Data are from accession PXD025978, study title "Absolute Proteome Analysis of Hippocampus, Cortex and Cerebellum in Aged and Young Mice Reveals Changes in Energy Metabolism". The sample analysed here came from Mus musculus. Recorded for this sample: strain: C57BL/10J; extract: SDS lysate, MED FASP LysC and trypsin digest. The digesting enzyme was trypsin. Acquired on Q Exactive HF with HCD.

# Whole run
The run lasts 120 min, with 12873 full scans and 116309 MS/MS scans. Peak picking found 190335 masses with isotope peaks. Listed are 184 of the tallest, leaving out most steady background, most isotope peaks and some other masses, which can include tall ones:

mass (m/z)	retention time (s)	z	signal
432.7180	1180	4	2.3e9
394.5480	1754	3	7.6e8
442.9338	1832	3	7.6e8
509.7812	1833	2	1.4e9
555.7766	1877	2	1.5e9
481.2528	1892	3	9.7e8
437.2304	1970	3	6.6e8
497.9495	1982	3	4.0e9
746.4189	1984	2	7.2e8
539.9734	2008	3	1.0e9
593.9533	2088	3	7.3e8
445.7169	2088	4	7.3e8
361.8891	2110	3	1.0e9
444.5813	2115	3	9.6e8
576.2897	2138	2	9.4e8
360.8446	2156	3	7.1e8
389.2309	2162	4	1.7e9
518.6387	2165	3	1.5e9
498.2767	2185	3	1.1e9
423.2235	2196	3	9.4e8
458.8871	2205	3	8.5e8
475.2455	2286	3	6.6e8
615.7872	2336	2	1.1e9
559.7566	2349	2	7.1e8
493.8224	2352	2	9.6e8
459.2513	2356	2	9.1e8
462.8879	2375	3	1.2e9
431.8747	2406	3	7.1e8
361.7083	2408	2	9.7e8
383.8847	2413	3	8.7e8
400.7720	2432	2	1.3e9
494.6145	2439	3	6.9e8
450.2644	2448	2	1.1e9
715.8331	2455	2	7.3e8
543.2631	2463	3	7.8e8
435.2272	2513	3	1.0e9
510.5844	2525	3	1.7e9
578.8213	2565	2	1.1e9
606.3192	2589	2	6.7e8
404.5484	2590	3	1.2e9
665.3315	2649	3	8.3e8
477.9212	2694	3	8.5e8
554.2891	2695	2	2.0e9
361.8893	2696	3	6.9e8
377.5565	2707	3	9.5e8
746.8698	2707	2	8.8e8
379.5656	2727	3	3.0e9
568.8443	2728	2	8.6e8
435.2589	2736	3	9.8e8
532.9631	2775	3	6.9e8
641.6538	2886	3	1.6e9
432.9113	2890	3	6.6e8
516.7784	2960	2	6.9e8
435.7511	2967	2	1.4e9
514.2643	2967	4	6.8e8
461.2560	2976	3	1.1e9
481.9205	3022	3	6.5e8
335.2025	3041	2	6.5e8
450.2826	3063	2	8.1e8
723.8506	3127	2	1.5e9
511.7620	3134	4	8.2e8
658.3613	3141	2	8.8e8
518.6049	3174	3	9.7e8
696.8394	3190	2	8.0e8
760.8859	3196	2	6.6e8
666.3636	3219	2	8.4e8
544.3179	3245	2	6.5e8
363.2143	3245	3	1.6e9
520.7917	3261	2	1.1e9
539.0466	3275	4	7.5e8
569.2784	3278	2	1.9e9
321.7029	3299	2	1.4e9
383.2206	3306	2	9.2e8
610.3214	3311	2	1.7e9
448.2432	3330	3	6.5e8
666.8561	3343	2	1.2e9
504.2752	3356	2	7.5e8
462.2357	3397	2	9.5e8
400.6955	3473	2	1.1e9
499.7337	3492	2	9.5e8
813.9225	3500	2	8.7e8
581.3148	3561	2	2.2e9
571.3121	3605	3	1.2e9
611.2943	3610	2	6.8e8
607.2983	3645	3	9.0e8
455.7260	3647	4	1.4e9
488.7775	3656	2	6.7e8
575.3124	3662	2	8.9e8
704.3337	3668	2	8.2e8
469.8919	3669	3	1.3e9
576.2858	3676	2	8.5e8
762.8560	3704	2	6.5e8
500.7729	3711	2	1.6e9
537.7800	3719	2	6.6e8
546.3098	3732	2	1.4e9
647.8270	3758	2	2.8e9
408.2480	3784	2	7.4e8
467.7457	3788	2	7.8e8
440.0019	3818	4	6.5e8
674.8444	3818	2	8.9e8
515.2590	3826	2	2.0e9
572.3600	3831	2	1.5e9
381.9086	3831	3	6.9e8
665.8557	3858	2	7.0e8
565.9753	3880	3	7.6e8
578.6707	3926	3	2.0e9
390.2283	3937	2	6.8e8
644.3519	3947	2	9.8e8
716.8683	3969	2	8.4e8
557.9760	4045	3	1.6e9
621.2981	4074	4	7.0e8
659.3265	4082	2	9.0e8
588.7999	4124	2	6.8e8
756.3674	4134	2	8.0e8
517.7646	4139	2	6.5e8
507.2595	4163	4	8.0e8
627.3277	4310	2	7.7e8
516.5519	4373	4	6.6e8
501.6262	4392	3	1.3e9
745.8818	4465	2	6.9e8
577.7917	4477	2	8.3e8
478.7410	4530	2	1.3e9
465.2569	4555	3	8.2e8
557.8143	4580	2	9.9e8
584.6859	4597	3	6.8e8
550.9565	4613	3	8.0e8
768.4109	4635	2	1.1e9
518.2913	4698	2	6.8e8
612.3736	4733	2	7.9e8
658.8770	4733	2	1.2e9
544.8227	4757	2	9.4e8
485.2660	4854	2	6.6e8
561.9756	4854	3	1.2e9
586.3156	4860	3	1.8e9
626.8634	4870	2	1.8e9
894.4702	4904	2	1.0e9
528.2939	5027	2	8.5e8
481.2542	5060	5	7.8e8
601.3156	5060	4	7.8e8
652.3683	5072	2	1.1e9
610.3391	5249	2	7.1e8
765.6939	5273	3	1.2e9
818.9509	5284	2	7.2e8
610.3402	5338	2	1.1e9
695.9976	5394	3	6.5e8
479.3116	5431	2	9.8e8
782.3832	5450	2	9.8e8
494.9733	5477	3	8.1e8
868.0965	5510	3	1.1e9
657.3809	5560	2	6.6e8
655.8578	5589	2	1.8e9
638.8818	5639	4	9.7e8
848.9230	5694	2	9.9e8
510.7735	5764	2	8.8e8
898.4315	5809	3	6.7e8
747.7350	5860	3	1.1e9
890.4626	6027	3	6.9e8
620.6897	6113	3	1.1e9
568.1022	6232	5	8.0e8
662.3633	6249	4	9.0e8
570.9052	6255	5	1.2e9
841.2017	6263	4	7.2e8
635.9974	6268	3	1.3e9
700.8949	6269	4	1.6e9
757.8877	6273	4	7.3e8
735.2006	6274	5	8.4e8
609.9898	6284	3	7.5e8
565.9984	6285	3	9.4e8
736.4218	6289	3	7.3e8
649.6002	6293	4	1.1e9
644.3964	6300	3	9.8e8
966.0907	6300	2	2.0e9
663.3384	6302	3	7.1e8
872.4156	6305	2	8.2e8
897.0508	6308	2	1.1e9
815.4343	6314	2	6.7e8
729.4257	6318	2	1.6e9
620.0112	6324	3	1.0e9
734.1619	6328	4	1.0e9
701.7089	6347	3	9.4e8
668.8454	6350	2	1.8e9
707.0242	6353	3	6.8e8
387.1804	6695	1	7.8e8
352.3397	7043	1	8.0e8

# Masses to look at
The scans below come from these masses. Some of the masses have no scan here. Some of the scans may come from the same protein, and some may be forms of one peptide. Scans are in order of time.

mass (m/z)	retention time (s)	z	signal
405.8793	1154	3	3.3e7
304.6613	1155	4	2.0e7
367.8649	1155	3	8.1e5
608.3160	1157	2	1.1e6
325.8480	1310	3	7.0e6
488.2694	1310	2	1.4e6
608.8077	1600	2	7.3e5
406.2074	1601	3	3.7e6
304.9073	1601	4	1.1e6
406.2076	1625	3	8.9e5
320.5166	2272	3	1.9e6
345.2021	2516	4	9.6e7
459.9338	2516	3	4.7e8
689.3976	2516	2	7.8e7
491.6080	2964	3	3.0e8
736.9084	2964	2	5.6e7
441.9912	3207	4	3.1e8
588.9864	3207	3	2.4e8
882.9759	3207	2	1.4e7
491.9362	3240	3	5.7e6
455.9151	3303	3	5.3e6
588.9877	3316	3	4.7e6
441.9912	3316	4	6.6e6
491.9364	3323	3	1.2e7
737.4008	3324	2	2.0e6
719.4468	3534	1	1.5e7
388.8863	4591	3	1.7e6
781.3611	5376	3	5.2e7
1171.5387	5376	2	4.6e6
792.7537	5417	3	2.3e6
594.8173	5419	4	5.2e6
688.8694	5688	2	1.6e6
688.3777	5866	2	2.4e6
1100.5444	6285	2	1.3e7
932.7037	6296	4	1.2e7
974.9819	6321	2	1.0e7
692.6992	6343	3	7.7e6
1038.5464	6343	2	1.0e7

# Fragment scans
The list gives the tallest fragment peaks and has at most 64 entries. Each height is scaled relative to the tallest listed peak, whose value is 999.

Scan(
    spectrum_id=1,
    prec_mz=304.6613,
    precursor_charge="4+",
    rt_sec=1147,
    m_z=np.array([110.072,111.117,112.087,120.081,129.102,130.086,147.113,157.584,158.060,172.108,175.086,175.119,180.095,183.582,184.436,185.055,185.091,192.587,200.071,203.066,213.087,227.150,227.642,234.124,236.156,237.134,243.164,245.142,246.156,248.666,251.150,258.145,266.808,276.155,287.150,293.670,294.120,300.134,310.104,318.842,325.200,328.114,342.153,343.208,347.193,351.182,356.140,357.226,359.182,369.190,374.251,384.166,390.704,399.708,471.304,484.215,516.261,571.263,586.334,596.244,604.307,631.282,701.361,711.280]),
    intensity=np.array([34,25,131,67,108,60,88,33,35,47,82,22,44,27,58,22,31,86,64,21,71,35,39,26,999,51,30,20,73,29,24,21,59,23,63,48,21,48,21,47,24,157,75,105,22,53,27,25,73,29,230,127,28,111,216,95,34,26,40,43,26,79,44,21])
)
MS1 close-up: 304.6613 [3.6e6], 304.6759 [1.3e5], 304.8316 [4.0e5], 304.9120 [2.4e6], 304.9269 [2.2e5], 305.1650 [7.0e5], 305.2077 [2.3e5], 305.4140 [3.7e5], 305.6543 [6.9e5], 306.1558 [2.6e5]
Matched peaks: 147.113 = y1, 374.251 = y3, 471.304 = y4, 236.156 = y4(2+), 586.334 = y5, 293.670 = y5(2+), 701.361 = y6, 351.182 = y6(2+), 399.708 = y7(2+), 266.808 = y7(3+), 318.842 = y8(3+), 129.102 = y1-18, 130.086 = y1-17, 357.226 = y3-17, 227.642 = y4-17(2+), 390.704 = y7-18(2+), 234.124 = a2, 185.091 = int PD-28, 213.087 = int PD, 325.200 = int PAR, 328.114 = int PDD, 369.190 = int RPD, 484.215 = int RPDD, 112.087 = immonium R-17, 120.081 = immonium F
Possible identities: {"NFRPDDPARK": "99%"}
Protein: Dynamin-1 (Dnm1, P39053)

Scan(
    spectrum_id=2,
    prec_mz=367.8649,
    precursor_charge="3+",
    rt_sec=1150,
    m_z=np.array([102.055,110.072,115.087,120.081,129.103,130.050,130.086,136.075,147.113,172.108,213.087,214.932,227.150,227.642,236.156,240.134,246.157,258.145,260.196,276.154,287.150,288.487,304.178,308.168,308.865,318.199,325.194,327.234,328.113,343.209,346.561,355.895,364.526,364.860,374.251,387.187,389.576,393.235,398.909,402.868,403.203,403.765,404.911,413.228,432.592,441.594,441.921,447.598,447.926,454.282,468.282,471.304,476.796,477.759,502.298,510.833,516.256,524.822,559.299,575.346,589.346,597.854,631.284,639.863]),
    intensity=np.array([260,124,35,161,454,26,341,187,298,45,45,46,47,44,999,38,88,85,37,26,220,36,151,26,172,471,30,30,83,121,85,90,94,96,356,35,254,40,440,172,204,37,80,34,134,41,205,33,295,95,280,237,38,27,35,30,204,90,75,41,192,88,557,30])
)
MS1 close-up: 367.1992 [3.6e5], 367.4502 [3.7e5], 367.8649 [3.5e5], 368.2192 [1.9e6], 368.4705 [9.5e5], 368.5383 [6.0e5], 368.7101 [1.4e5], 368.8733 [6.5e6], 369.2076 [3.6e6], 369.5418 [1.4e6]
Relative to scan 1, the neutral mass is about 114.04 Da lighter. The two peak together, so the shorter may have broken off the longer in the ion source. The peaks in common include that scan's y1, y3, y4 and y4(2+).
Matched peaks: 147.113 = y1, 374.251 = y3, 471.304 = y4, 236.156 = y4(2+), 477.759 = y8(2+), 304.178 = b2, 516.256 = b4, 631.284 = b5, 129.103 = y1-18, 130.086 = y1-17, 454.282 = y4-17, 227.642 = y4-17(2+), 287.150 = b2-17, 328.113 = int PDD, 120.081 = immonium F
Possible identities: {"FRPDDPARK": "99%"}
Protein: Dynamin-1 (Dnm1, P39053)

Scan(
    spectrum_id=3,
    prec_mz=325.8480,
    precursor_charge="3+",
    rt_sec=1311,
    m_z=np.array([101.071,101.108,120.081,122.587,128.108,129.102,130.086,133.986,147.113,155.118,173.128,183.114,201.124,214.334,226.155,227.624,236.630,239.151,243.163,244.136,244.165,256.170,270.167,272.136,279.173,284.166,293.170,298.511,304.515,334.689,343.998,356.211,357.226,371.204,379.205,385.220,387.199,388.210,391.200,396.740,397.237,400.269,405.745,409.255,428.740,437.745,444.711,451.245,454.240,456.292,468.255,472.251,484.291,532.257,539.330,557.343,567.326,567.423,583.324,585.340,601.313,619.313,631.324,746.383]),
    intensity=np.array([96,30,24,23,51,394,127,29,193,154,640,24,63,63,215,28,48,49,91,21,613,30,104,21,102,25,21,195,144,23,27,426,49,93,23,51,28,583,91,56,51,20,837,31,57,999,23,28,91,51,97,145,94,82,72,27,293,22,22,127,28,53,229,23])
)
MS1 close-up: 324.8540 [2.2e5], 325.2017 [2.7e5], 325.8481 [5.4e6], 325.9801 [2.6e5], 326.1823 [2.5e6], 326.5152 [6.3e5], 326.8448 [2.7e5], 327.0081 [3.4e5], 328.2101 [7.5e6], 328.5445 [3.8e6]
Matched peaks: 147.113 = y1, 244.165 = y2, 122.587 = y2(2+), 391.200 = y3, 619.313 = y5, 388.210 = y6(2+), 437.745 = y7(2+), 201.124 = b2, 357.226 = b3, 472.251 = b4, 236.630 = b4(2+), 585.340 = b5, 293.170 = b5(2+), 129.102 = y1-18, 130.086 = y1-17, 226.155 = y2-18, 244.136 = y4-17(2+), 356.211 = y6-64(2+), 379.205 = y6-18(2+), 405.745 = y7-64(2+), 428.740 = y7-18(2+), 183.114 = b2-18, 454.240 = b4-18, 227.624 = b4-18(2+), 567.326 = b5-18, 284.166 = b5-18(2+), 173.128 = a2, 557.343 = a5, 304.515 = parent-64(3+), 272.136 = int RD, 371.204 = int VRD, 385.220 = int RDL, 484.291 = int VRDL, 532.257 = int RDLM[Oxidation], 101.108 = immonium K
Possible identities: {"TVRDLM[Oxidation]PK": "90%", "SIRDLM[Oxidation]PK": "10%"}
Protein: Dynamin-1 (Dnm1, P39053)

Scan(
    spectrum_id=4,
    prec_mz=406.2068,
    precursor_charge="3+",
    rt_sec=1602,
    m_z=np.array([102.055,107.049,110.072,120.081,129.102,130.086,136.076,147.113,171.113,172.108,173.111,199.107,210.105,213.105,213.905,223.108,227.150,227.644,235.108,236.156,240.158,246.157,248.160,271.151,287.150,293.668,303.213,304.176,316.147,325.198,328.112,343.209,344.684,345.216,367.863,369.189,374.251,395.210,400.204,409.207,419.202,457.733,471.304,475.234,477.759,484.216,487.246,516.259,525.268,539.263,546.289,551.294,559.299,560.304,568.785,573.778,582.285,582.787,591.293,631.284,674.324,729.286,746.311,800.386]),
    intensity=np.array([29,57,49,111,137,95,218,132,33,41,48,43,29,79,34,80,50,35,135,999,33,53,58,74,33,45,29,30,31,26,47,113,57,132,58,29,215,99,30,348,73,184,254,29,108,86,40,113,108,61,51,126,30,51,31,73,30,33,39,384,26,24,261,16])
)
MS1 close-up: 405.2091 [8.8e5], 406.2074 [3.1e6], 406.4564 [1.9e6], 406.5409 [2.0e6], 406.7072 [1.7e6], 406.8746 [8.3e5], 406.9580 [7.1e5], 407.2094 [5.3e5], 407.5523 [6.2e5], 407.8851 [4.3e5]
Against scan 1, the neutral mass is about 0.98 Da heavier. The peaks in common include scan 1's y1, y3, y4, y4(2+) and y5(2+).
Matched peaks: 147.113 = y1, 303.213 = y2, 374.251 = y3, 471.304 = y4, 236.156 = y4(2+), 293.668 = y5(2+), 477.759 = y8(2+), 551.294 = y9(2+), 367.863 = y9(3+), 419.202 = b3, 210.105 = b3(2+), 516.259 = b4, 631.284 = b5, 316.147 = b5(2+), 746.311 = b6, 129.102 = y1-18, 130.086 = y1-17, 227.644 = y4-17(2+), 729.286 = b6-17, 235.108 = a2, 400.204 = parent-18(3+), 304.176 = int FR, 325.198 = int PAR, 328.112 = int PDD, 369.189 = int RPD, 484.216 = int RPDD, 120.081 = immonium F
Possible identities: {"N[Deamidated]FRPDDPARK": "99%"}
Protein: Dynamin-1 (Dnm1, P39053)

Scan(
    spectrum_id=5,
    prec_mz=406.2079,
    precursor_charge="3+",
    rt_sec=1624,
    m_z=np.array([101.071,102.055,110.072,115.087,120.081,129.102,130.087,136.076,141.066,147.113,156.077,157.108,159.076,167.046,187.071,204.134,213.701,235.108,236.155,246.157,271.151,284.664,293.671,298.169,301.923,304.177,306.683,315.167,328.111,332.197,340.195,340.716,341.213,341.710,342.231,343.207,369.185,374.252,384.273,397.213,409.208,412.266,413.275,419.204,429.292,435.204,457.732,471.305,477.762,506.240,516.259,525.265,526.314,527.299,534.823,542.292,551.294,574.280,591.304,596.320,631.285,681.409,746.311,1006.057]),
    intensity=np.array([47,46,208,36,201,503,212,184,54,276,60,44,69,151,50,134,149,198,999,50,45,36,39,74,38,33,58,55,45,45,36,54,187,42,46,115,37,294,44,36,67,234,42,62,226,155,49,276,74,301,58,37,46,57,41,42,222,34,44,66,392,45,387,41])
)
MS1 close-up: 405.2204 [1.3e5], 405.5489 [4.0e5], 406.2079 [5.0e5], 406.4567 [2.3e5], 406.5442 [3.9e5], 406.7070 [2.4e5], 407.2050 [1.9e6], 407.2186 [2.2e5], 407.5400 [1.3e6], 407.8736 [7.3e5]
The same precursor as scan 4 and at about the same time. Recurring here: that scan's b6, y1, y3, y4, y4(2+), y5(2+), y8(2+) and y9(2+).
Matched peaks: 147.113 = y1, 374.252 = y3, 471.305 = y4, 236.155 = y4(2+), 293.671 = y5(2+), 477.762 = y8(2+), 551.294 = y9(2+), 419.204 = b3, 516.259 = b4, 631.285 = b5, 746.311 = b6, 129.102 = y1-18, 130.087 = y1-17, 284.664 = y5-18(2+), 542.292 = y9-18(2+), 235.108 = a2, 304.177 = int FR, 120.081 = immonium F
Possible identities: {"N[Deamidated]FRPDDPARK": "99%"}
Protein: Dynamin-1 (Dnm1, P39053)

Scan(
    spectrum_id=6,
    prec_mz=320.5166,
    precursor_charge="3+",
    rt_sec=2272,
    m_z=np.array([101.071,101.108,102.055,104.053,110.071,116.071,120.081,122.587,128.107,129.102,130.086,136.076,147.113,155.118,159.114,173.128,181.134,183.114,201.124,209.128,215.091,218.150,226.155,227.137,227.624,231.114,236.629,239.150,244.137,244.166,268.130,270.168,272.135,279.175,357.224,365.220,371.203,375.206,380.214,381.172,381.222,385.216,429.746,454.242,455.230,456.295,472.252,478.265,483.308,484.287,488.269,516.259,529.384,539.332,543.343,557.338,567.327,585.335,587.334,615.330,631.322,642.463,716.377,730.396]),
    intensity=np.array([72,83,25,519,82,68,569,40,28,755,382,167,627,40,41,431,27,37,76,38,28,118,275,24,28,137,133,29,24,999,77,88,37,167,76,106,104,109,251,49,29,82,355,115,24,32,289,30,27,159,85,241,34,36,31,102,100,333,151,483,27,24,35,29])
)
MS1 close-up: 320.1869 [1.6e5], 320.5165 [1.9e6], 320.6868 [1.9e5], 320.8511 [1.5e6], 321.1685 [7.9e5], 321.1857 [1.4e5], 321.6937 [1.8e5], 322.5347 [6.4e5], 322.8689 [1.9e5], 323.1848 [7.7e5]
Relative to scan 3, the neutral mass is about 15.99 Da lighter. The peaks in common include that scan's b2, b3, b4, b4(2+), b5, y1, y2 and y2(2+). Shifted by that mass, divided by the ion's charge: scan 3's y3 to 375.206, y6(2+) to 380.214, y7(2+) to 429.746.
Matched peaks: 147.113 = y1, 244.166 = y2, 122.587 = y2(2+), 375.206 = y3, 380.214 = y6(2+), 429.746 = y7(2+), 201.124 = b2, 357.224 = b3, 472.252 = b4, 236.629 = b4(2+), 585.335 = b5, 716.377 = b6, 129.102 = y1-18, 130.086 = y1-17, 226.155 = y2-18, 227.137 = y2-17, 183.114 = b2-18, 454.242 = b4-18, 455.230 = b4-17, 227.624 = b4-18(2+), 567.327 = b5-18, 173.128 = a2, 557.338 = a5, 272.135 = int RD, 371.203 = int VRD, 484.287 = int VRDL, 516.259 = int RDLM, 101.108 = immonium K, 104.053 = immonium M
Possible identities: {"TVRDLMPK": "95%", "SIRDLMPK": "5%"}
Protein: Dynamin-1 (Dnm1, P39053)

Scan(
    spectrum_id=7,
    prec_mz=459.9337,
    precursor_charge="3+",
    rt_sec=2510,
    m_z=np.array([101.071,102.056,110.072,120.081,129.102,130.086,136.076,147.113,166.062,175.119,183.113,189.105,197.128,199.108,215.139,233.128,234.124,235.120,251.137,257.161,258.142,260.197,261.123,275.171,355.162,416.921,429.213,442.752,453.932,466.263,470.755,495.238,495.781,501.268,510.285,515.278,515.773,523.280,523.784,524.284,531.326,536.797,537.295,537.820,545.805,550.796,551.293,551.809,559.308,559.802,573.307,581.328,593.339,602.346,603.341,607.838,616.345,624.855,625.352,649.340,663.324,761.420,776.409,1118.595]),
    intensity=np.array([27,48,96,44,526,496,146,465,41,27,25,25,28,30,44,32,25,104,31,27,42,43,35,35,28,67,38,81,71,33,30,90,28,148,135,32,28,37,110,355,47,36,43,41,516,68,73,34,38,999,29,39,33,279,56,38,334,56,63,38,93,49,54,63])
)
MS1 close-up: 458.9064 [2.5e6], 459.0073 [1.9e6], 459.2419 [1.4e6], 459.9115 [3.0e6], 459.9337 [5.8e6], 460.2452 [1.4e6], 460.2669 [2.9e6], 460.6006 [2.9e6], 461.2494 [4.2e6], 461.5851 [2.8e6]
Matched peaks: 147.113 = y1, 260.197 = y2, 581.328 = y5, 416.921 = y10(3+), 442.752 = b7(2+), 524.284 = b8(2+), 1118.595 = b9, 559.802 = b9(2+), 616.345 = b10(2+), 129.102 = y1-18, 130.086 = y1-17, 515.278 = b8-18(2+), 515.773 = b8-17(2+), 550.796 = b9-18(2+), 551.293 = b9-17(2+), 102.056 = a1, 215.139 = a2, 453.932 = parent-18(3+), 136.076 = immonium Y
Possible identities: {"ELRREISYAIK": "98%"}
Protein: Dynamin-1 (Dnm1, P39053) (or a close relative)
Likely interfering peptide: PHPYPALTPEQK (3+), giving 235.120 = b2, 275.171 = y2, 495.238 = b4, 501.268 = y4, 663.324 = b6, 776.409 = b7

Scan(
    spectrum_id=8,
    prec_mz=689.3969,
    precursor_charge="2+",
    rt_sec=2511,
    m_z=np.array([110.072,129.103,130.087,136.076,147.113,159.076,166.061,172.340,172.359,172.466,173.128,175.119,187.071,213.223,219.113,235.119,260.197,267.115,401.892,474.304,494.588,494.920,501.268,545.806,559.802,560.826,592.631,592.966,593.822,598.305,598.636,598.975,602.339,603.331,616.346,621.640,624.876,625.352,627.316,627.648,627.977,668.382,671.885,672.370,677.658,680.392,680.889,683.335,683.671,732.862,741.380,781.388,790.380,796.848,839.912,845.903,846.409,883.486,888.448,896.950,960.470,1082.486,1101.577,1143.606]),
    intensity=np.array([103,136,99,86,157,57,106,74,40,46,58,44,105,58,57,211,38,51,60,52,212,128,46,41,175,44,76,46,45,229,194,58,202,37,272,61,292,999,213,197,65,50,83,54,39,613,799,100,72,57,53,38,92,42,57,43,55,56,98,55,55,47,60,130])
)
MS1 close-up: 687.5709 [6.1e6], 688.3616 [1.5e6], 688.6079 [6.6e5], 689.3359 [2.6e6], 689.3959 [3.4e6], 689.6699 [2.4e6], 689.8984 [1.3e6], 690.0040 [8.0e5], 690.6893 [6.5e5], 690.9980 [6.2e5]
Same neutral mass as scan 7, in a different charge state and at about the same time. The peaks in common include scan 7's b9(2+), b10(2+), y1 and y2.
Matched peaks: 147.113 = y1, 260.197 = y2, 624.876 = y10(2+), 559.802 = b9(2+), 616.346 = b10(2+), 129.103 = y1-18, 130.087 = y1-17, 1101.577 = b9-17, 680.392 = parent-18(2+), 680.889 = parent-17(2+), 136.076 = immonium Y
Possible identities: {"ELRREISYAIK": "90%"}
Protein: Dynamin-1 (Dnm1, P39053) (or a close relative)

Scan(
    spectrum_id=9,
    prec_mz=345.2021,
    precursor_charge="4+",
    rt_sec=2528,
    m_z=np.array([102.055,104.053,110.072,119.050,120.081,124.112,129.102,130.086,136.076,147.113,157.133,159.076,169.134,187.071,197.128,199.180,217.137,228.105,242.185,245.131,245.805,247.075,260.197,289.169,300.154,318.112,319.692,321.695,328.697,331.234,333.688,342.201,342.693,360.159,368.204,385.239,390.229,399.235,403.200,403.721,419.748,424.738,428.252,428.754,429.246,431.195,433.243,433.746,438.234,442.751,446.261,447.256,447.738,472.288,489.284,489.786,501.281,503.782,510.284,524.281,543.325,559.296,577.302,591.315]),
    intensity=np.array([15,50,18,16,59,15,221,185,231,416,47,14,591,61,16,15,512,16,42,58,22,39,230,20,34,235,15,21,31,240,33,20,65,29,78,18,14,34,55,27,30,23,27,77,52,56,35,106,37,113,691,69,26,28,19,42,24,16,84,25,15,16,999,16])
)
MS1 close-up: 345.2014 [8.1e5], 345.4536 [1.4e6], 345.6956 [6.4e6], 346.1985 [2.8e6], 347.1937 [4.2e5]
The same neutral mass as scan 7, in a different charge state and at about the same time. Shared peaks include scan 7's b7(2+), b8(2+), y1 and y2.
Matched peaks: 147.113 = y1, 260.197 = y2, 331.234 = y3, 399.235 = b3, 342.693 = b5(2+), 442.751 = b7(2+), 524.281 = b8(2+), 129.102 = y1-18, 130.086 = y1-17, 242.185 = y2-18, 403.721 = y7-17(2+), 333.688 = b5-18(2+), 390.229 = b6-18(2+), 433.746 = b7-18(2+), 102.055 = a1, 136.076 = immonium Y
Possible identities: {"ELRREISYAIK": "99%"}
Protein: Dynamin-1 (Dnm1, P39053) (or a close relative)

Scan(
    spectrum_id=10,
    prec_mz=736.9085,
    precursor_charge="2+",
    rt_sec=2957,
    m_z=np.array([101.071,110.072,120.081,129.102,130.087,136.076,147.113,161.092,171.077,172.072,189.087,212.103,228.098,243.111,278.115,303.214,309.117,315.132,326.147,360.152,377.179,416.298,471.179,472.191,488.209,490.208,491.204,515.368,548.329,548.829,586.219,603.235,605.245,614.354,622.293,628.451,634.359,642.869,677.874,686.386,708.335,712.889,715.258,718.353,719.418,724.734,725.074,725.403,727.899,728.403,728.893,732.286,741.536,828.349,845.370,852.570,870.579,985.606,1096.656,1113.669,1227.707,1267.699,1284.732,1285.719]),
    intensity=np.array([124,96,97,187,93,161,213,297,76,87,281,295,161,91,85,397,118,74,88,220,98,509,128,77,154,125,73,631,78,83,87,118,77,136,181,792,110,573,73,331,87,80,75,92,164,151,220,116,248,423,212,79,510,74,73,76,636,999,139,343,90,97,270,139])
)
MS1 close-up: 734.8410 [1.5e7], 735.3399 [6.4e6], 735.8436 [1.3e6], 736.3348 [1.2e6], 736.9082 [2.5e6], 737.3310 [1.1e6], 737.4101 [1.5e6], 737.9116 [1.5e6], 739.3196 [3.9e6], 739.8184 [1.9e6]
Matched peaks: 147.113 = y1, 303.214 = y2, 416.298 = y3, 515.368 = y4, 628.451 = y5, 741.536 = y6, 870.579 = y7, 985.606 = y8, 1113.669 = y9, 1227.707 = y10, 614.354 = y10(2+), 1284.732 = y11, 642.869 = y11(2+), 686.386 = y12(2+), 189.087 = b2, 360.152 = b4, 488.209 = b5, 603.235 = b6, 732.286 = b7, 845.370 = b8, 129.102 = y1-18, 130.087 = y1-17, 852.570 = y7-18, 548.329 = y9-18(2+), 1267.699 = y11-17, 634.359 = y11-17(2+), 677.874 = y12-17(2+), 171.077 = b2-18, 228.098 = b3-18, 471.179 = b5-17, 715.258 = b7-17, 161.092 = a2, 727.899 = parent-18(2+), 728.403 = parent-17(2+), 172.072 = int GN, 243.111 = int NQ, 101.071 = immonium Q, 548.829 = y9-18(2+) 13C
Possible identities: {"TSGNQDEILVIRK": "99%"}
Protein: Dynamin-1 (Dnm1, P39053)

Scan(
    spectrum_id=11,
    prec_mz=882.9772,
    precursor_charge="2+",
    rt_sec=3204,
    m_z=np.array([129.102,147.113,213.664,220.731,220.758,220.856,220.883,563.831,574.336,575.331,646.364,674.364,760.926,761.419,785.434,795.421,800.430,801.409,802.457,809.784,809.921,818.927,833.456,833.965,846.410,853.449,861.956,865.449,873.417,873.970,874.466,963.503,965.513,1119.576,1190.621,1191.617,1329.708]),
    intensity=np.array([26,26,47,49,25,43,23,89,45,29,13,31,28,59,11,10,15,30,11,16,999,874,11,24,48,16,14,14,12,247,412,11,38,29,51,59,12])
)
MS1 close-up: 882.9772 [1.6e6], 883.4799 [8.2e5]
Matched peaks: 147.113 = y1, 574.336 = y5, 800.430 = y7, 963.503 = y8, 1119.576 = y10, 1190.621 = y11, 575.331 = b5, 646.364 = b6, 802.457 = b8, 965.513 = b9, 1191.617 = b11, 674.364 = b12(2+), 809.921 = b15(2+), 129.102 = y1-18, 795.421 = y14-17(2+), 785.434 = b8-17, 1329.708 = b12-18, 801.409 = b15-17(2+), 873.970 = parent-18(2+), 874.466 = parent-17(2+)
Possible identities: {"ASFLRAGVYPERVGDK": "90%"}
Protein: Dynamin-1 (Dnm1, P39053)

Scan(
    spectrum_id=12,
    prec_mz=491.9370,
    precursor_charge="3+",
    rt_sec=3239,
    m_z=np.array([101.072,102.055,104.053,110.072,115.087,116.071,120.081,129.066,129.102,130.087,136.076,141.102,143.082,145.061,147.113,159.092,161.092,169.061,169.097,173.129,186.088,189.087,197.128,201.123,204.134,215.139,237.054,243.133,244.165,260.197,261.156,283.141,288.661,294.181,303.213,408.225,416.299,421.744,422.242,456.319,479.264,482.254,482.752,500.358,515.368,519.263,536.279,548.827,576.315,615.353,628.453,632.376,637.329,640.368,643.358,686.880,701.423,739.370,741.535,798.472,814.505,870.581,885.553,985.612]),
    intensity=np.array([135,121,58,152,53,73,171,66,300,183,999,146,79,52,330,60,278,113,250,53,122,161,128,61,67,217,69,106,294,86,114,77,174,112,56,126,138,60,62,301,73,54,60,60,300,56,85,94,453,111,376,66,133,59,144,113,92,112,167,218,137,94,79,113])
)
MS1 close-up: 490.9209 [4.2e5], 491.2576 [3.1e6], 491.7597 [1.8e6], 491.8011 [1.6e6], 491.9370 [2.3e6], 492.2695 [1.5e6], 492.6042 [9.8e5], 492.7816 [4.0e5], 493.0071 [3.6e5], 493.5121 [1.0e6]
Against scan 10, this peptide measures about 0.99 Da heavier. Shared peaks include that scan's y1, y2, y3, y4, y5, y6, y7 and y8. Shifted by that mass, divided by the ion's charge: scan 10's y11(2+) to 643.358, y12(2+) to 686.880.
Matched peaks: 147.113 = y1, 303.213 = y2, 416.299 = y3, 515.368 = y4, 628.453 = y5, 741.535 = y6, 870.581 = y7, 985.612 = y8, 643.358 = y11(2+), 686.880 = y12(2+), 189.087 = b2, 129.102 = y1-18, 130.087 = y1-17, 548.827 = y9-17(2+), 161.092 = a2, 101.072 = immonium Q, 102.055 = immonium E
Possible identities: {"TSGN[Deamidated]QDEILVIRK": "90%", "TSGNQ[Deamidated]DEILVIRK": "5%"}
Protein: Dynamin-1 (Dnm1, P39053)

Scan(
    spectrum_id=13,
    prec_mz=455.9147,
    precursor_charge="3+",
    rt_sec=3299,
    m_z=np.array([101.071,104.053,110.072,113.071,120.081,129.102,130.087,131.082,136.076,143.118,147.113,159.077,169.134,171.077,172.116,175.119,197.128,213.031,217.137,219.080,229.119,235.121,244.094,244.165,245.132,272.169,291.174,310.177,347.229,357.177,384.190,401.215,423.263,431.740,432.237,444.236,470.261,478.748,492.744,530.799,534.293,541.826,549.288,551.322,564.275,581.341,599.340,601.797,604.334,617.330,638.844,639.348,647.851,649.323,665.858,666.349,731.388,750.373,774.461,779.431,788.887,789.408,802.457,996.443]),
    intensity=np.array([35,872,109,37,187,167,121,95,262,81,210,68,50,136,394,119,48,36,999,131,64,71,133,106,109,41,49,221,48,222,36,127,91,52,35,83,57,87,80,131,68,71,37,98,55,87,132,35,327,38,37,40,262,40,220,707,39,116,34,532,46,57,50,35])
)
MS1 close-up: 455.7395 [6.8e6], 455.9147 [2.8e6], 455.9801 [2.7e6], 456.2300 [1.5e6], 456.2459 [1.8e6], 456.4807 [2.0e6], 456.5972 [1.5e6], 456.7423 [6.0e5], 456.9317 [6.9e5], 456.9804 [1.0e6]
Relative to scan 11, this peptide measures about 399.22 Da lighter. Recurring here: scan 11's b8. Shifted by that mass: that scan's y5 to 175.119 (y1 here), y7 to 401.215 (y3 here), y8 to 564.275 (y4 here).
Matched peaks: 175.119 = y1, 401.215 = y3, 564.275 = y4, 530.799 = y9(2+), 604.334 = y10(2+), 647.851 = y11(2+), 432.237 = y11(3+), 159.077 = b2, 802.457 = b8, 384.190 = y3-17, 638.844 = y11-18(2+), 131.082 = a2, 774.461 = a8, 120.081 = immonium F, 136.076 = immonium Y, 639.348 = y11-18(2+) 13C
Possible identities: {"ASFLRAGVYPER": "99%"}
Protein: Dynamin-1 (Dnm1, P39053)
Likely interfering peptide: MLDQLYK (2+), giving 147.113 = y1, 245.132 = b2, 310.177 = y2, 423.263 = y3, 551.322 = y4, 666.349 = y5, 779.431 = y6

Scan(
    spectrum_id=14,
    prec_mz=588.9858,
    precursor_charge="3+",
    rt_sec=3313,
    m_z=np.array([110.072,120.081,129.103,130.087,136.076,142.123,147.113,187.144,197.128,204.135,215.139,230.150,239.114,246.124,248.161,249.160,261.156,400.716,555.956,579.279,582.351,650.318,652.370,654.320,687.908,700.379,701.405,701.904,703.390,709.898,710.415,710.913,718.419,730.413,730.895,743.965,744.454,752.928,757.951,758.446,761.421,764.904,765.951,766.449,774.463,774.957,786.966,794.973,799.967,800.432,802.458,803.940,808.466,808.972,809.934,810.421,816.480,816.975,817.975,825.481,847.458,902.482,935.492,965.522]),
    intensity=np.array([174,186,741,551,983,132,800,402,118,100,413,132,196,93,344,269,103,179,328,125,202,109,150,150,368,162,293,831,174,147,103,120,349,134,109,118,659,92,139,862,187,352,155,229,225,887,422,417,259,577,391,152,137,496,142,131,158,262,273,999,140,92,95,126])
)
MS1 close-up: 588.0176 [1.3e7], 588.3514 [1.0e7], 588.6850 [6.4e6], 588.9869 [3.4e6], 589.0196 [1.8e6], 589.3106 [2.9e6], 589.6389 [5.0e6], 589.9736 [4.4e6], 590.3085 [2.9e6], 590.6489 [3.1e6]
The same neutral mass as scan 11, in a different charge state, but 2 min later. The peaks in common include scan 11's b8, b9, y1 and y7.
Matched peaks: 147.113 = y1, 800.432 = y7, 400.716 = y7(2+), 730.413 = y13(2+), 803.940 = y14(2+), 847.458 = y15(2+), 703.390 = b7, 802.458 = b8, 965.522 = b9, 129.103 = y1-18, 130.087 = y1-17, 774.463 = a8, 654.320 = int PERVGD, 120.081 = immonium F, 136.076 = immonium Y
Possible identities: {"ASFLRAGVYPERVGDK": "90%"}
Protein: Dynamin-1 (Dnm1, P39053)

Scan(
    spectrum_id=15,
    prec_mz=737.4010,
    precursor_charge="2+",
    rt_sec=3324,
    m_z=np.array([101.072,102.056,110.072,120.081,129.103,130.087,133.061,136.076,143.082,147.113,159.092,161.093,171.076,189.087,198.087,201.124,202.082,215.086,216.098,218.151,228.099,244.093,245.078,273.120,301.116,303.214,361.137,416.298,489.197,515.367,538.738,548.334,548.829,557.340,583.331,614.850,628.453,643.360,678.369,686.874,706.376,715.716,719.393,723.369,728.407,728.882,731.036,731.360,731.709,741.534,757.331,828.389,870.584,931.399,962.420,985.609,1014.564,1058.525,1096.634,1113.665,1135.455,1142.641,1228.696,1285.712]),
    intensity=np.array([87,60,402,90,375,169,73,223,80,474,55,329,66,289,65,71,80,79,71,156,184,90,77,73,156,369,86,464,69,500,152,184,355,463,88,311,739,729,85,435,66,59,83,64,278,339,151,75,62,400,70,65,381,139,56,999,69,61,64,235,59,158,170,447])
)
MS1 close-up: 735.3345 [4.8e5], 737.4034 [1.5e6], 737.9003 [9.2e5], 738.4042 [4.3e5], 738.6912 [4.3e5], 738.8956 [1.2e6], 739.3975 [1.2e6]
Same neutral mass as scan 12, at another charge. The peaks in common include that scan's y3, y4, y5, y6, y7, y8, y11(2+) and y12(2+).
Matched peaks: 147.113 = y1, 303.214 = y2, 416.298 = y3, 515.367 = y4, 628.453 = y5, 741.534 = y6, 870.584 = y7, 985.609 = y8, 1113.665 = y9, 557.340 = y9(2+), 1228.696 = y10, 614.850 = y10(2+), 1285.712 = y11, 643.360 = y11(2+), 686.874 = y12(2+), 189.087 = b2, 361.137 = b4, 489.197 = b5, 129.103 = y1-18, 130.087 = y1-17, 1096.634 = y9-17, 548.334 = y9-18(2+), 548.829 = y9-17(2+), 678.369 = y12-17(2+), 171.076 = b2-18, 228.099 = b3-18, 161.093 = a2, 728.882 = parent-17(2+), 216.098 = int N[Deamidated]Q-28, 244.093 = int N[Deamidated]Q, 245.078 = int DE, 301.116 = int GN[Deamidated]Q, 101.072 = immonium Q, 102.056 = immonium E
Possible identities: {"TSGN[Deamidated]QDEILVIRK": "99%"}
Protein: Dynamin-1 (Dnm1, P39053)

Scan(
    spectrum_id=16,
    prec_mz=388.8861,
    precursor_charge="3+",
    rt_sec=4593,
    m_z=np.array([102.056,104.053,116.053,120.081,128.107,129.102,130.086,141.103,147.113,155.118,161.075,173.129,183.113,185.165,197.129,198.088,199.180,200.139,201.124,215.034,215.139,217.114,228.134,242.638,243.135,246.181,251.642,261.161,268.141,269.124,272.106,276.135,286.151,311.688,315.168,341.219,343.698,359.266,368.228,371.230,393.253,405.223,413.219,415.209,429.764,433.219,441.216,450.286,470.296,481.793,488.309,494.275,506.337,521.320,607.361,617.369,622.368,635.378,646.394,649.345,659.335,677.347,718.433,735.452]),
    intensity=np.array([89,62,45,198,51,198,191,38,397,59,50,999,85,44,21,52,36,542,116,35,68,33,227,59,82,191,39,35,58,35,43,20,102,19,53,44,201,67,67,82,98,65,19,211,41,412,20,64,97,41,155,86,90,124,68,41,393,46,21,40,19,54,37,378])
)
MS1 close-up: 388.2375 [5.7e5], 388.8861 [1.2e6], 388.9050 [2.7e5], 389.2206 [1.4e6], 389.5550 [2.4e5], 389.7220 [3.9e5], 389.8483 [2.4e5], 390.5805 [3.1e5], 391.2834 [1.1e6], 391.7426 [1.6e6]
Matched peaks: 147.113 = y1, 246.181 = y2, 359.266 = y3, 488.309 = y4, 635.378 = y5, 286.151 = b2, 433.219 = b3, 217.114 = b3(2+), 677.347 = b5, 129.102 = y1-18, 130.086 = y1-17, 470.296 = y4-18, 617.369 = y5-18, 268.141 = b2-18, 269.124 = b2-17, 415.209 = b3-18, 659.335 = b5-18, 102.056 = a1, 405.223 = a3, 649.345 = a5, 120.081 = immonium F
Possible identities: {"ERFPFELVK": "70%", "ERFPFEIVK": "25%"}
Protein: Dynamin-1 (Dnm1, P39053) (or a close relative)

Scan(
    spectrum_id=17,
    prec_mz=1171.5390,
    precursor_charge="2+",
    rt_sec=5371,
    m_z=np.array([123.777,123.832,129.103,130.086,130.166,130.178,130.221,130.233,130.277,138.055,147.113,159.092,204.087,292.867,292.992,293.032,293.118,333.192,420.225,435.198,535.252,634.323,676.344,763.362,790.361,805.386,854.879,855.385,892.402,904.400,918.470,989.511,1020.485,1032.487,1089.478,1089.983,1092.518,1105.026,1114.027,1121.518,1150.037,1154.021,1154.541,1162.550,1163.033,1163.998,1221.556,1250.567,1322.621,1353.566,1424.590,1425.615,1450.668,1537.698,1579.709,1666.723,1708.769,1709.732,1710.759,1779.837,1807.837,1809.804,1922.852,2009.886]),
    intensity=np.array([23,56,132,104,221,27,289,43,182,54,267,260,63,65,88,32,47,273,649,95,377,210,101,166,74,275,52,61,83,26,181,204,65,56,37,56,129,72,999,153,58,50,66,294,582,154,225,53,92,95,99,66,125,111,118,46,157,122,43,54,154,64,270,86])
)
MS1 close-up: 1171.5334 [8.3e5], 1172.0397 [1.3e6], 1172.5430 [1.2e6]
Matched peaks: 147.113 = y1, 333.192 = y2, 420.225 = y3, 535.252 = y4, 634.323 = y5, 763.362 = y6, 892.402 = y7, 1121.518 = y9, 1250.567 = y10, 1353.566 = y11, 1424.590 = y12, 1537.698 = y13, 1666.723 = y14, 1779.837 = y15, 1032.487 = y17(2+), 1114.027 = y18(2+), 435.198 = b3, 676.344 = b5, 805.386 = b6, 918.470 = b7, 989.511 = b8, 1092.518 = b9, 1221.556 = b10, 1322.621 = b11, 1450.668 = b12, 1579.709 = b13, 790.361 = b13(2+), 1708.769 = b14, 854.879 = b14(2+), 1807.837 = b15, 904.400 = b15(2+), 1922.852 = b16, 2009.886 = b17, 129.103 = y1-18, 130.086 = y1-17, 1105.026 = y18-18(2+), 1089.478 = b18-18(2+), 1089.983 = b18-17(2+), 1162.550 = parent-18(2+), 1163.033 = parent-17(2+), 159.092 = immonium W, 855.385 = b14(2+) 13C
Possible identities: {"DYRQLELACETQEEVDSWK": "99%"}
Protein: Dynamin-1 (Dnm1, P39053)

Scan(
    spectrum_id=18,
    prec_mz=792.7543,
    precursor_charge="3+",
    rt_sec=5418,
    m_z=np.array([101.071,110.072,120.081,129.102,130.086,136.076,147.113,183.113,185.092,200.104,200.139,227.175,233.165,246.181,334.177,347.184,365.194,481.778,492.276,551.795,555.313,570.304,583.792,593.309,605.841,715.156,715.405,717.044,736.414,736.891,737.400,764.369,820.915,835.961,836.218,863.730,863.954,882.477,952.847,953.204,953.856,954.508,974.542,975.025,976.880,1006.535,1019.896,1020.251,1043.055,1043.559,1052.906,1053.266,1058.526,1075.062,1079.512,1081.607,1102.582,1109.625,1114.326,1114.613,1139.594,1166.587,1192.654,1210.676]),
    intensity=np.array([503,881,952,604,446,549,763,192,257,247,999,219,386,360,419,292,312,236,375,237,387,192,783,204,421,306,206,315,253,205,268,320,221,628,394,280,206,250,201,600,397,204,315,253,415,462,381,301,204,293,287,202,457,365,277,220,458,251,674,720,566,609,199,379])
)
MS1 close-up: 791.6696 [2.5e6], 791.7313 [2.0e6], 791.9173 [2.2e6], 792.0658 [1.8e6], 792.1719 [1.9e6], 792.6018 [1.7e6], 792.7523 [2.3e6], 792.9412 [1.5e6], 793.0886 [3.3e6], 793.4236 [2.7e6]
Matched peaks: 147.113 = y1, 246.181 = y2, 736.414 = y6, 954.508 = y8, 1166.587 = y10, 583.792 = y10(2+), 1006.535 = y18(2+), 1075.062 = y19(2+), 717.044 = y19(3+), 365.194 = b3, 481.778 = b9(2+), 1109.625 = b10, 555.313 = b10(2+), 1210.676 = b11, 605.841 = b11(2+), 820.915 = b15(2+), 129.102 = y1-18, 130.086 = y1-17, 1102.582 = y10-64, 551.795 = y10-64(2+), 1043.055 = y19-64(2+), 347.184 = b3-18, 1192.654 = b11-18, 200.139 = a2, 110.072 = immonium H, 120.081 = immonium F, 1043.559 = y19-64(2+) 13C
Possible identities: {"NIHGIRTGLFTPDM[Oxidation]AFETIVK": "90%"}
Protein: Dynamin-1 (Dnm1, P39053)

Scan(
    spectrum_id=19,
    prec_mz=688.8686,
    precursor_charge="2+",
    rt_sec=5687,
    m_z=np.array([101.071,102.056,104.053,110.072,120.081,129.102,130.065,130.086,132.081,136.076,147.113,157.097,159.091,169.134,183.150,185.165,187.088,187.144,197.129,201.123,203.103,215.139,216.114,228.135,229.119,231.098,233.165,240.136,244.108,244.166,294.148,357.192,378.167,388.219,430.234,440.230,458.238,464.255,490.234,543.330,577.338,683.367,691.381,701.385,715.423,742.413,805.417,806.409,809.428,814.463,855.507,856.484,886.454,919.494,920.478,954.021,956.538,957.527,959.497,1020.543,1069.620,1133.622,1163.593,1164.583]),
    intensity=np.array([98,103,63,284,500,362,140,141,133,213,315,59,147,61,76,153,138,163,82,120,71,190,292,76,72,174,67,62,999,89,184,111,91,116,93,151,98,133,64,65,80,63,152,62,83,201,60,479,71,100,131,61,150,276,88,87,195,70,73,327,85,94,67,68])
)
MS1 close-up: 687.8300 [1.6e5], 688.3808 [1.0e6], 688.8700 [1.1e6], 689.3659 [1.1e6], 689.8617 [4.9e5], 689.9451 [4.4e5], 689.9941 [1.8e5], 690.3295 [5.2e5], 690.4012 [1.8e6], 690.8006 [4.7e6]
Matched peaks: 147.113 = y1, 294.148 = y2, 464.255 = y4, 577.338 = y5, 691.381 = y6, 806.409 = y7, 919.494 = y8, 1020.543 = y9, 1133.622 = y10, 244.108 = b2, 357.192 = b3, 458.238 = b4, 129.102 = y1-18, 130.086 = y1-17, 742.413 = y7-64, 956.538 = y9-64, 1069.620 = y10-64, 440.230 = b4-18, 216.114 = a2, 187.144 = int LT-28, 197.129 = int LT-18, 201.123 = int IN[Deamidated]-28, 215.139 = int LT, 228.135 = int NI, 229.119 = int IN[Deamidated], 104.053 = immonium M, 159.091 = immonium W
Possible identities: {"GWLTIN[Deamidated]NIGIM[Oxidation]K": "95%"}
Protein: Dynamin-1 (Dnm1, P39053)

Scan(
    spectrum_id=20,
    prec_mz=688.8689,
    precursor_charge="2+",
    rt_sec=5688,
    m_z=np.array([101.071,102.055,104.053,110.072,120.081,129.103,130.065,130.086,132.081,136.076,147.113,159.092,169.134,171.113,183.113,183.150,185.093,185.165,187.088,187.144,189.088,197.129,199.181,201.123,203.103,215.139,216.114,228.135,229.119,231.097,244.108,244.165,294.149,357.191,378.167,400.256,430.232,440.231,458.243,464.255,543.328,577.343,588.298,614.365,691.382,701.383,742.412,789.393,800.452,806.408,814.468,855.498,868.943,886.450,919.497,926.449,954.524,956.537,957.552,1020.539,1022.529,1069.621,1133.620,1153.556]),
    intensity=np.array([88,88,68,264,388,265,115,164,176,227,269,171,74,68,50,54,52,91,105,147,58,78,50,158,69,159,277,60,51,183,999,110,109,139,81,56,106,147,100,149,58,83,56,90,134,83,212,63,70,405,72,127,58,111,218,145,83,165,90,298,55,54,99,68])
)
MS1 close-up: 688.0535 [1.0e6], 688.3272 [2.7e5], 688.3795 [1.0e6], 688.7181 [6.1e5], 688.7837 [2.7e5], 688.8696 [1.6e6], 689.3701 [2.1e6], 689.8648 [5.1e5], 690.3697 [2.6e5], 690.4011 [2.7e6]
The same precursor as scan 19 and at about the same time. Recurring here: that scan's y2, y4, y5, y6, y7, y8, y9 and y10.
Matched peaks: 147.113 = y1, 294.149 = y2, 464.255 = y4, 577.343 = y5, 691.382 = y6, 806.408 = y7, 919.497 = y8, 1020.539 = y9, 1133.620 = y10, 244.108 = b2, 357.191 = b3, 458.243 = b4, 129.103 = y1-18, 130.086 = y1-17, 400.256 = y4-64, 742.412 = y7-64, 855.498 = y8-64, 956.537 = y9-64, 1069.621 = y10-64, 440.231 = b4-18, 216.114 = a2, 171.113 = int IG, 187.144 = int LT-28, 197.129 = int LT-18, 201.123 = int IN[Deamidated]-28, 215.139 = int LT, 228.135 = int NI, 229.119 = int IN[Deamidated], 104.053 = immonium M, 159.092 = immonium W
Possible identities: {"GWLTIN[Deamidated]NIGIM[Oxidation]K": "95%"}
Protein: Dynamin-1 (Dnm1, P39053)

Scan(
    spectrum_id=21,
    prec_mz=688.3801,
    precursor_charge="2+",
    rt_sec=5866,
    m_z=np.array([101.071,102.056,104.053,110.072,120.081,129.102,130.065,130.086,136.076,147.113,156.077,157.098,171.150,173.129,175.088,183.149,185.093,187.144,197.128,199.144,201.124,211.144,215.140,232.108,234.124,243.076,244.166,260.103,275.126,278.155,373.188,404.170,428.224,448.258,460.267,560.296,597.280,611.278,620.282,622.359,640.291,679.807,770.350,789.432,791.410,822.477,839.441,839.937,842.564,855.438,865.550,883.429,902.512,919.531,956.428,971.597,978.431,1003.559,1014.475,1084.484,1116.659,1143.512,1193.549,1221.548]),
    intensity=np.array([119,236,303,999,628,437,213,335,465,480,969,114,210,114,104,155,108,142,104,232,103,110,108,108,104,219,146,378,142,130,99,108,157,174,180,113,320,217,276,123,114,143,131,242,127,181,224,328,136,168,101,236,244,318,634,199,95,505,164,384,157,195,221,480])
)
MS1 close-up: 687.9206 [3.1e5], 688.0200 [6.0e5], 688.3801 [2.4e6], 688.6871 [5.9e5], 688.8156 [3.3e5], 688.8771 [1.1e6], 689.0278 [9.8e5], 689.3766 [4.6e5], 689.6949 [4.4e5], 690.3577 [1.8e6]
Matched peaks: 147.113 = y1, 278.155 = y2, 448.258 = y4, 789.432 = y7, 902.512 = y8, 1003.559 = y9, 1116.659 = y10, 260.103 = b2, 373.188 = b3, 129.102 = y1-18, 130.086 = y1-17, 232.108 = a2, 104.053 = immonium M
Possible identities: {"GW[Oxidation]LTINNIGIMK": "40%", "none of these": "60%"}
Protein: Dynamin-1 (Dnm1, P39053), if the peptide is right

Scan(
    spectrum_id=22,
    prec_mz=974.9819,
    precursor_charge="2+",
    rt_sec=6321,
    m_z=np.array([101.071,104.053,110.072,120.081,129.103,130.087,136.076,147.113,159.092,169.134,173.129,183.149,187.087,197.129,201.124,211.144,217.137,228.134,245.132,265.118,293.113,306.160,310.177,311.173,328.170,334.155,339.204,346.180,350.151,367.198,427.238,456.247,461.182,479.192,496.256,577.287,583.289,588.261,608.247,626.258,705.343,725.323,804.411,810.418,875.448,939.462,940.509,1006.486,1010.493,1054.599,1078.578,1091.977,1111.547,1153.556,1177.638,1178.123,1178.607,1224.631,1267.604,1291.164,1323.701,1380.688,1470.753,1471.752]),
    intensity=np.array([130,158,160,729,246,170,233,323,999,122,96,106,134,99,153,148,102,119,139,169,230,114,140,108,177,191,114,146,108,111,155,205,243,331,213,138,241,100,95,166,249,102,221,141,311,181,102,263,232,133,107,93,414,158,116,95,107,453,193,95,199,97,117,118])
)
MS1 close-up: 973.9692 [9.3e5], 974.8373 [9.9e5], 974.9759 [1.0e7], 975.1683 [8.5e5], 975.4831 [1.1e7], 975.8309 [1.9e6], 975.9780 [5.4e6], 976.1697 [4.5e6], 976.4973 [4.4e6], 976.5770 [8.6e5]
Matched peaks: 147.113 = y1, 310.177 = y2, 496.256 = y3, 583.289 = y4, 810.418 = y6, 1111.547 = y9, 1224.631 = y10, 1323.701 = y11, 1470.753 = y12, 293.113 = b2, 479.192 = b3, 626.258 = b4, 725.323 = b5, 939.462 = b7, 1010.493 = b8, 129.103 = y1-18, 130.087 = y1-17, 461.182 = b3-18, 608.247 = b4-18, 265.118 = a2, 173.129 = int LS-28, 201.124 = int LS, 228.134 = int NL, 306.160 = int WF-28, 334.155 = int WF, 350.151 = int YW, 120.081 = immonium F, 136.076 = immonium Y, 159.092 = immonium W, 1471.752 = y12 13C
Possible identities: {"EYWFVLTAENLSWYK": "99%"}
Protein: Dynamin-1 (Dnm1, P39053)

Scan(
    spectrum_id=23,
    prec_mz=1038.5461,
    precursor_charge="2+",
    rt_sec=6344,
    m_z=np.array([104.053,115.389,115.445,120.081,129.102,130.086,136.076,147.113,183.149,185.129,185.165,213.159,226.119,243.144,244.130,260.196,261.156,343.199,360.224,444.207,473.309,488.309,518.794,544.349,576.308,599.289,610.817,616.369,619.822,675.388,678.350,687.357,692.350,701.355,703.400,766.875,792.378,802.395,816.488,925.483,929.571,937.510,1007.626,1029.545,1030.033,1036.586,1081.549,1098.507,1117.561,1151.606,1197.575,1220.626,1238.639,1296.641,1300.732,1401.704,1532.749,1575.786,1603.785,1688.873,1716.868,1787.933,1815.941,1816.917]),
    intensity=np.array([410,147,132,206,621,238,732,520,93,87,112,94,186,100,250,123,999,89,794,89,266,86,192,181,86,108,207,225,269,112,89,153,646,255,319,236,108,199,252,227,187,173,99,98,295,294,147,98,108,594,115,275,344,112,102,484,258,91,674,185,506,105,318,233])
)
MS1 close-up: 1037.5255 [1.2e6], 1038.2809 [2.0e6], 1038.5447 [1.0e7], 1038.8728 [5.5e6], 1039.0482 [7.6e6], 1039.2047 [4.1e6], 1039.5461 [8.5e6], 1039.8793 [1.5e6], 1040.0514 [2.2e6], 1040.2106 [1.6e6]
Matched peaks: 147.113 = y1, 261.156 = y2, 360.224 = y3, 473.309 = y4, 544.349 = y5, 675.388 = y6, 925.483 = y8, 937.510 = b8, 1036.586 = b9, 518.794 = b9(2+), 1151.606 = b10, 576.308 = b10(2+), 1238.639 = b11, 619.822 = b11(2+), 1401.704 = b12, 701.355 = b12(2+), 1532.749 = b13, 766.875 = b13(2+), 1603.785 = b14, 802.395 = b14(2+), 1716.868 = b15, 1815.941 = b16, 129.102 = y1-18, 130.086 = y1-17, 243.144 = y2-18, 244.130 = y2-17, 343.199 = y3-17, 1220.626 = b11-18, 610.817 = b11-18(2+), 692.350 = b12-18(2+), 1575.786 = a14, 1688.873 = a15, 1787.933 = a16, 1029.545 = parent-18(2+), 1030.033 = parent-17(2+), 185.129 = int AI, 185.165 = int LV-28, 213.159 = int LV, 104.053 = immonium M, 136.076 = immonium Y
Possible identities: {"[Gln->pyro-Glu]-QVETIRNLVDSYMAIVNK": "99%"}
Protein: Dynamin-1 (Dnm1, P39053)

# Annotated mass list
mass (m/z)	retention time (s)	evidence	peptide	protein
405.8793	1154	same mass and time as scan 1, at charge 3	NFRPDDPARK	Dnm1
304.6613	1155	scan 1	NFRPDDPARK	Dnm1
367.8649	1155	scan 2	FRPDDPARK	Dnm1
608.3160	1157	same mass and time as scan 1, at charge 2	NFRPDDPARK	Dnm1
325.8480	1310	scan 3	TVRDLM[Oxidation]PK	Dnm1
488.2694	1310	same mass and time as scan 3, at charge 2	TVRDLM[Oxidation]PK	Dnm1
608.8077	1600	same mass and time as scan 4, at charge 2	N[Deamidated]FRPDDPARK	Dnm1
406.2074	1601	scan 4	N[Deamidated]FRPDDPARK	Dnm1
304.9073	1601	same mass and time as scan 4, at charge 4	N[Deamidated]FRPDDPARK	Dnm1
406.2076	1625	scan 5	N[Deamidated]FRPDDPARK	Dnm1
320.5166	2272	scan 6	TVRDLMPK	Dnm1
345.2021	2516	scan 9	ELRREISYAIK	Dnm1 (or a close relative)
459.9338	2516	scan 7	ELRREISYAIK	Dnm1 (or a close relative)
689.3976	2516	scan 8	ELRREISYAIK	Dnm1 (or a close relative)
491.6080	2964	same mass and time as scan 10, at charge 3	TSGNQDEILVIRK	Dnm1
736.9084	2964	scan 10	TSGNQDEILVIRK	Dnm1
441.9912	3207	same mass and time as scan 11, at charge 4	ASFLRAGVYPERVGDK	Dnm1
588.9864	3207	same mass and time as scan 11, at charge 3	ASFLRAGVYPERVGDK	Dnm1
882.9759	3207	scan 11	ASFLRAGVYPERVGDK	Dnm1
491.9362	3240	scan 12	TSGN[Deamidated]QDEILVIRK (site uncertain)	Dnm1
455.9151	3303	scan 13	ASFLRAGVYPER	Dnm1
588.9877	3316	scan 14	ASFLRAGVYPERVGDK	Dnm1
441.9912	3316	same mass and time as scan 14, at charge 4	ASFLRAGVYPERVGDK	Dnm1
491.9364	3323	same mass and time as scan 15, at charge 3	TSGN[Deamidated]QDEILVIRK	Dnm1
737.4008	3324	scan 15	TSGN[Deamidated]QDEILVIRK	Dnm1
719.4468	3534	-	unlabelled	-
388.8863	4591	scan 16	ERFPFELVK (I or L uncertain)	Dnm1 (or a close relative)
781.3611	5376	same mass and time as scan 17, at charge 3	DYRQLELACETQEEVDSWK	Dnm1
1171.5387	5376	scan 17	DYRQLELACETQEEVDSWK	Dnm1
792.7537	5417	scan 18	NIHGIRTGLFTPDM[Oxidation]AFETIVK	Dnm1
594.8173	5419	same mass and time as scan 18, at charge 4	NIHGIRTGLFTPDM[Oxidation]AFETIVK	Dnm1
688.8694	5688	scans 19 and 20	GWLTIN[Deamidated]NIGIM[Oxidation]K	Dnm1
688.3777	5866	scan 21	GW[Oxidation]LTINNIGIMK (only a guess)	Dnm1, if the peptide is right
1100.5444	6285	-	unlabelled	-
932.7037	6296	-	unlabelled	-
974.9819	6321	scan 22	EYWFVLTAENLSWYK	Dnm1
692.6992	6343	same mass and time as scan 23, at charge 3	[Gln->pyro-Glu]-QVETIRNLVDSYMAIVNK	Dnm1
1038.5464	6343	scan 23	[Gln->pyro-Glu]-QVETIRNLVDSYMAIVNK	Dnm1

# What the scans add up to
- Scans 1, 2, 3, 4, 5, 6, 7, 8, 9, 10, 11, 12, 13, 14, 15, 16, 17, 18, 19, 20, 22 and 23: 13 peptides of Dynamin-1 (Dnm1, P39053). These scans cover residues 316-325, 368-376, 383-414, 511-535, 540-554, 599-633 and 658-683 of its 867 residues. 2 of the peptides could also come from a close relative. Scan 21 may belong here too.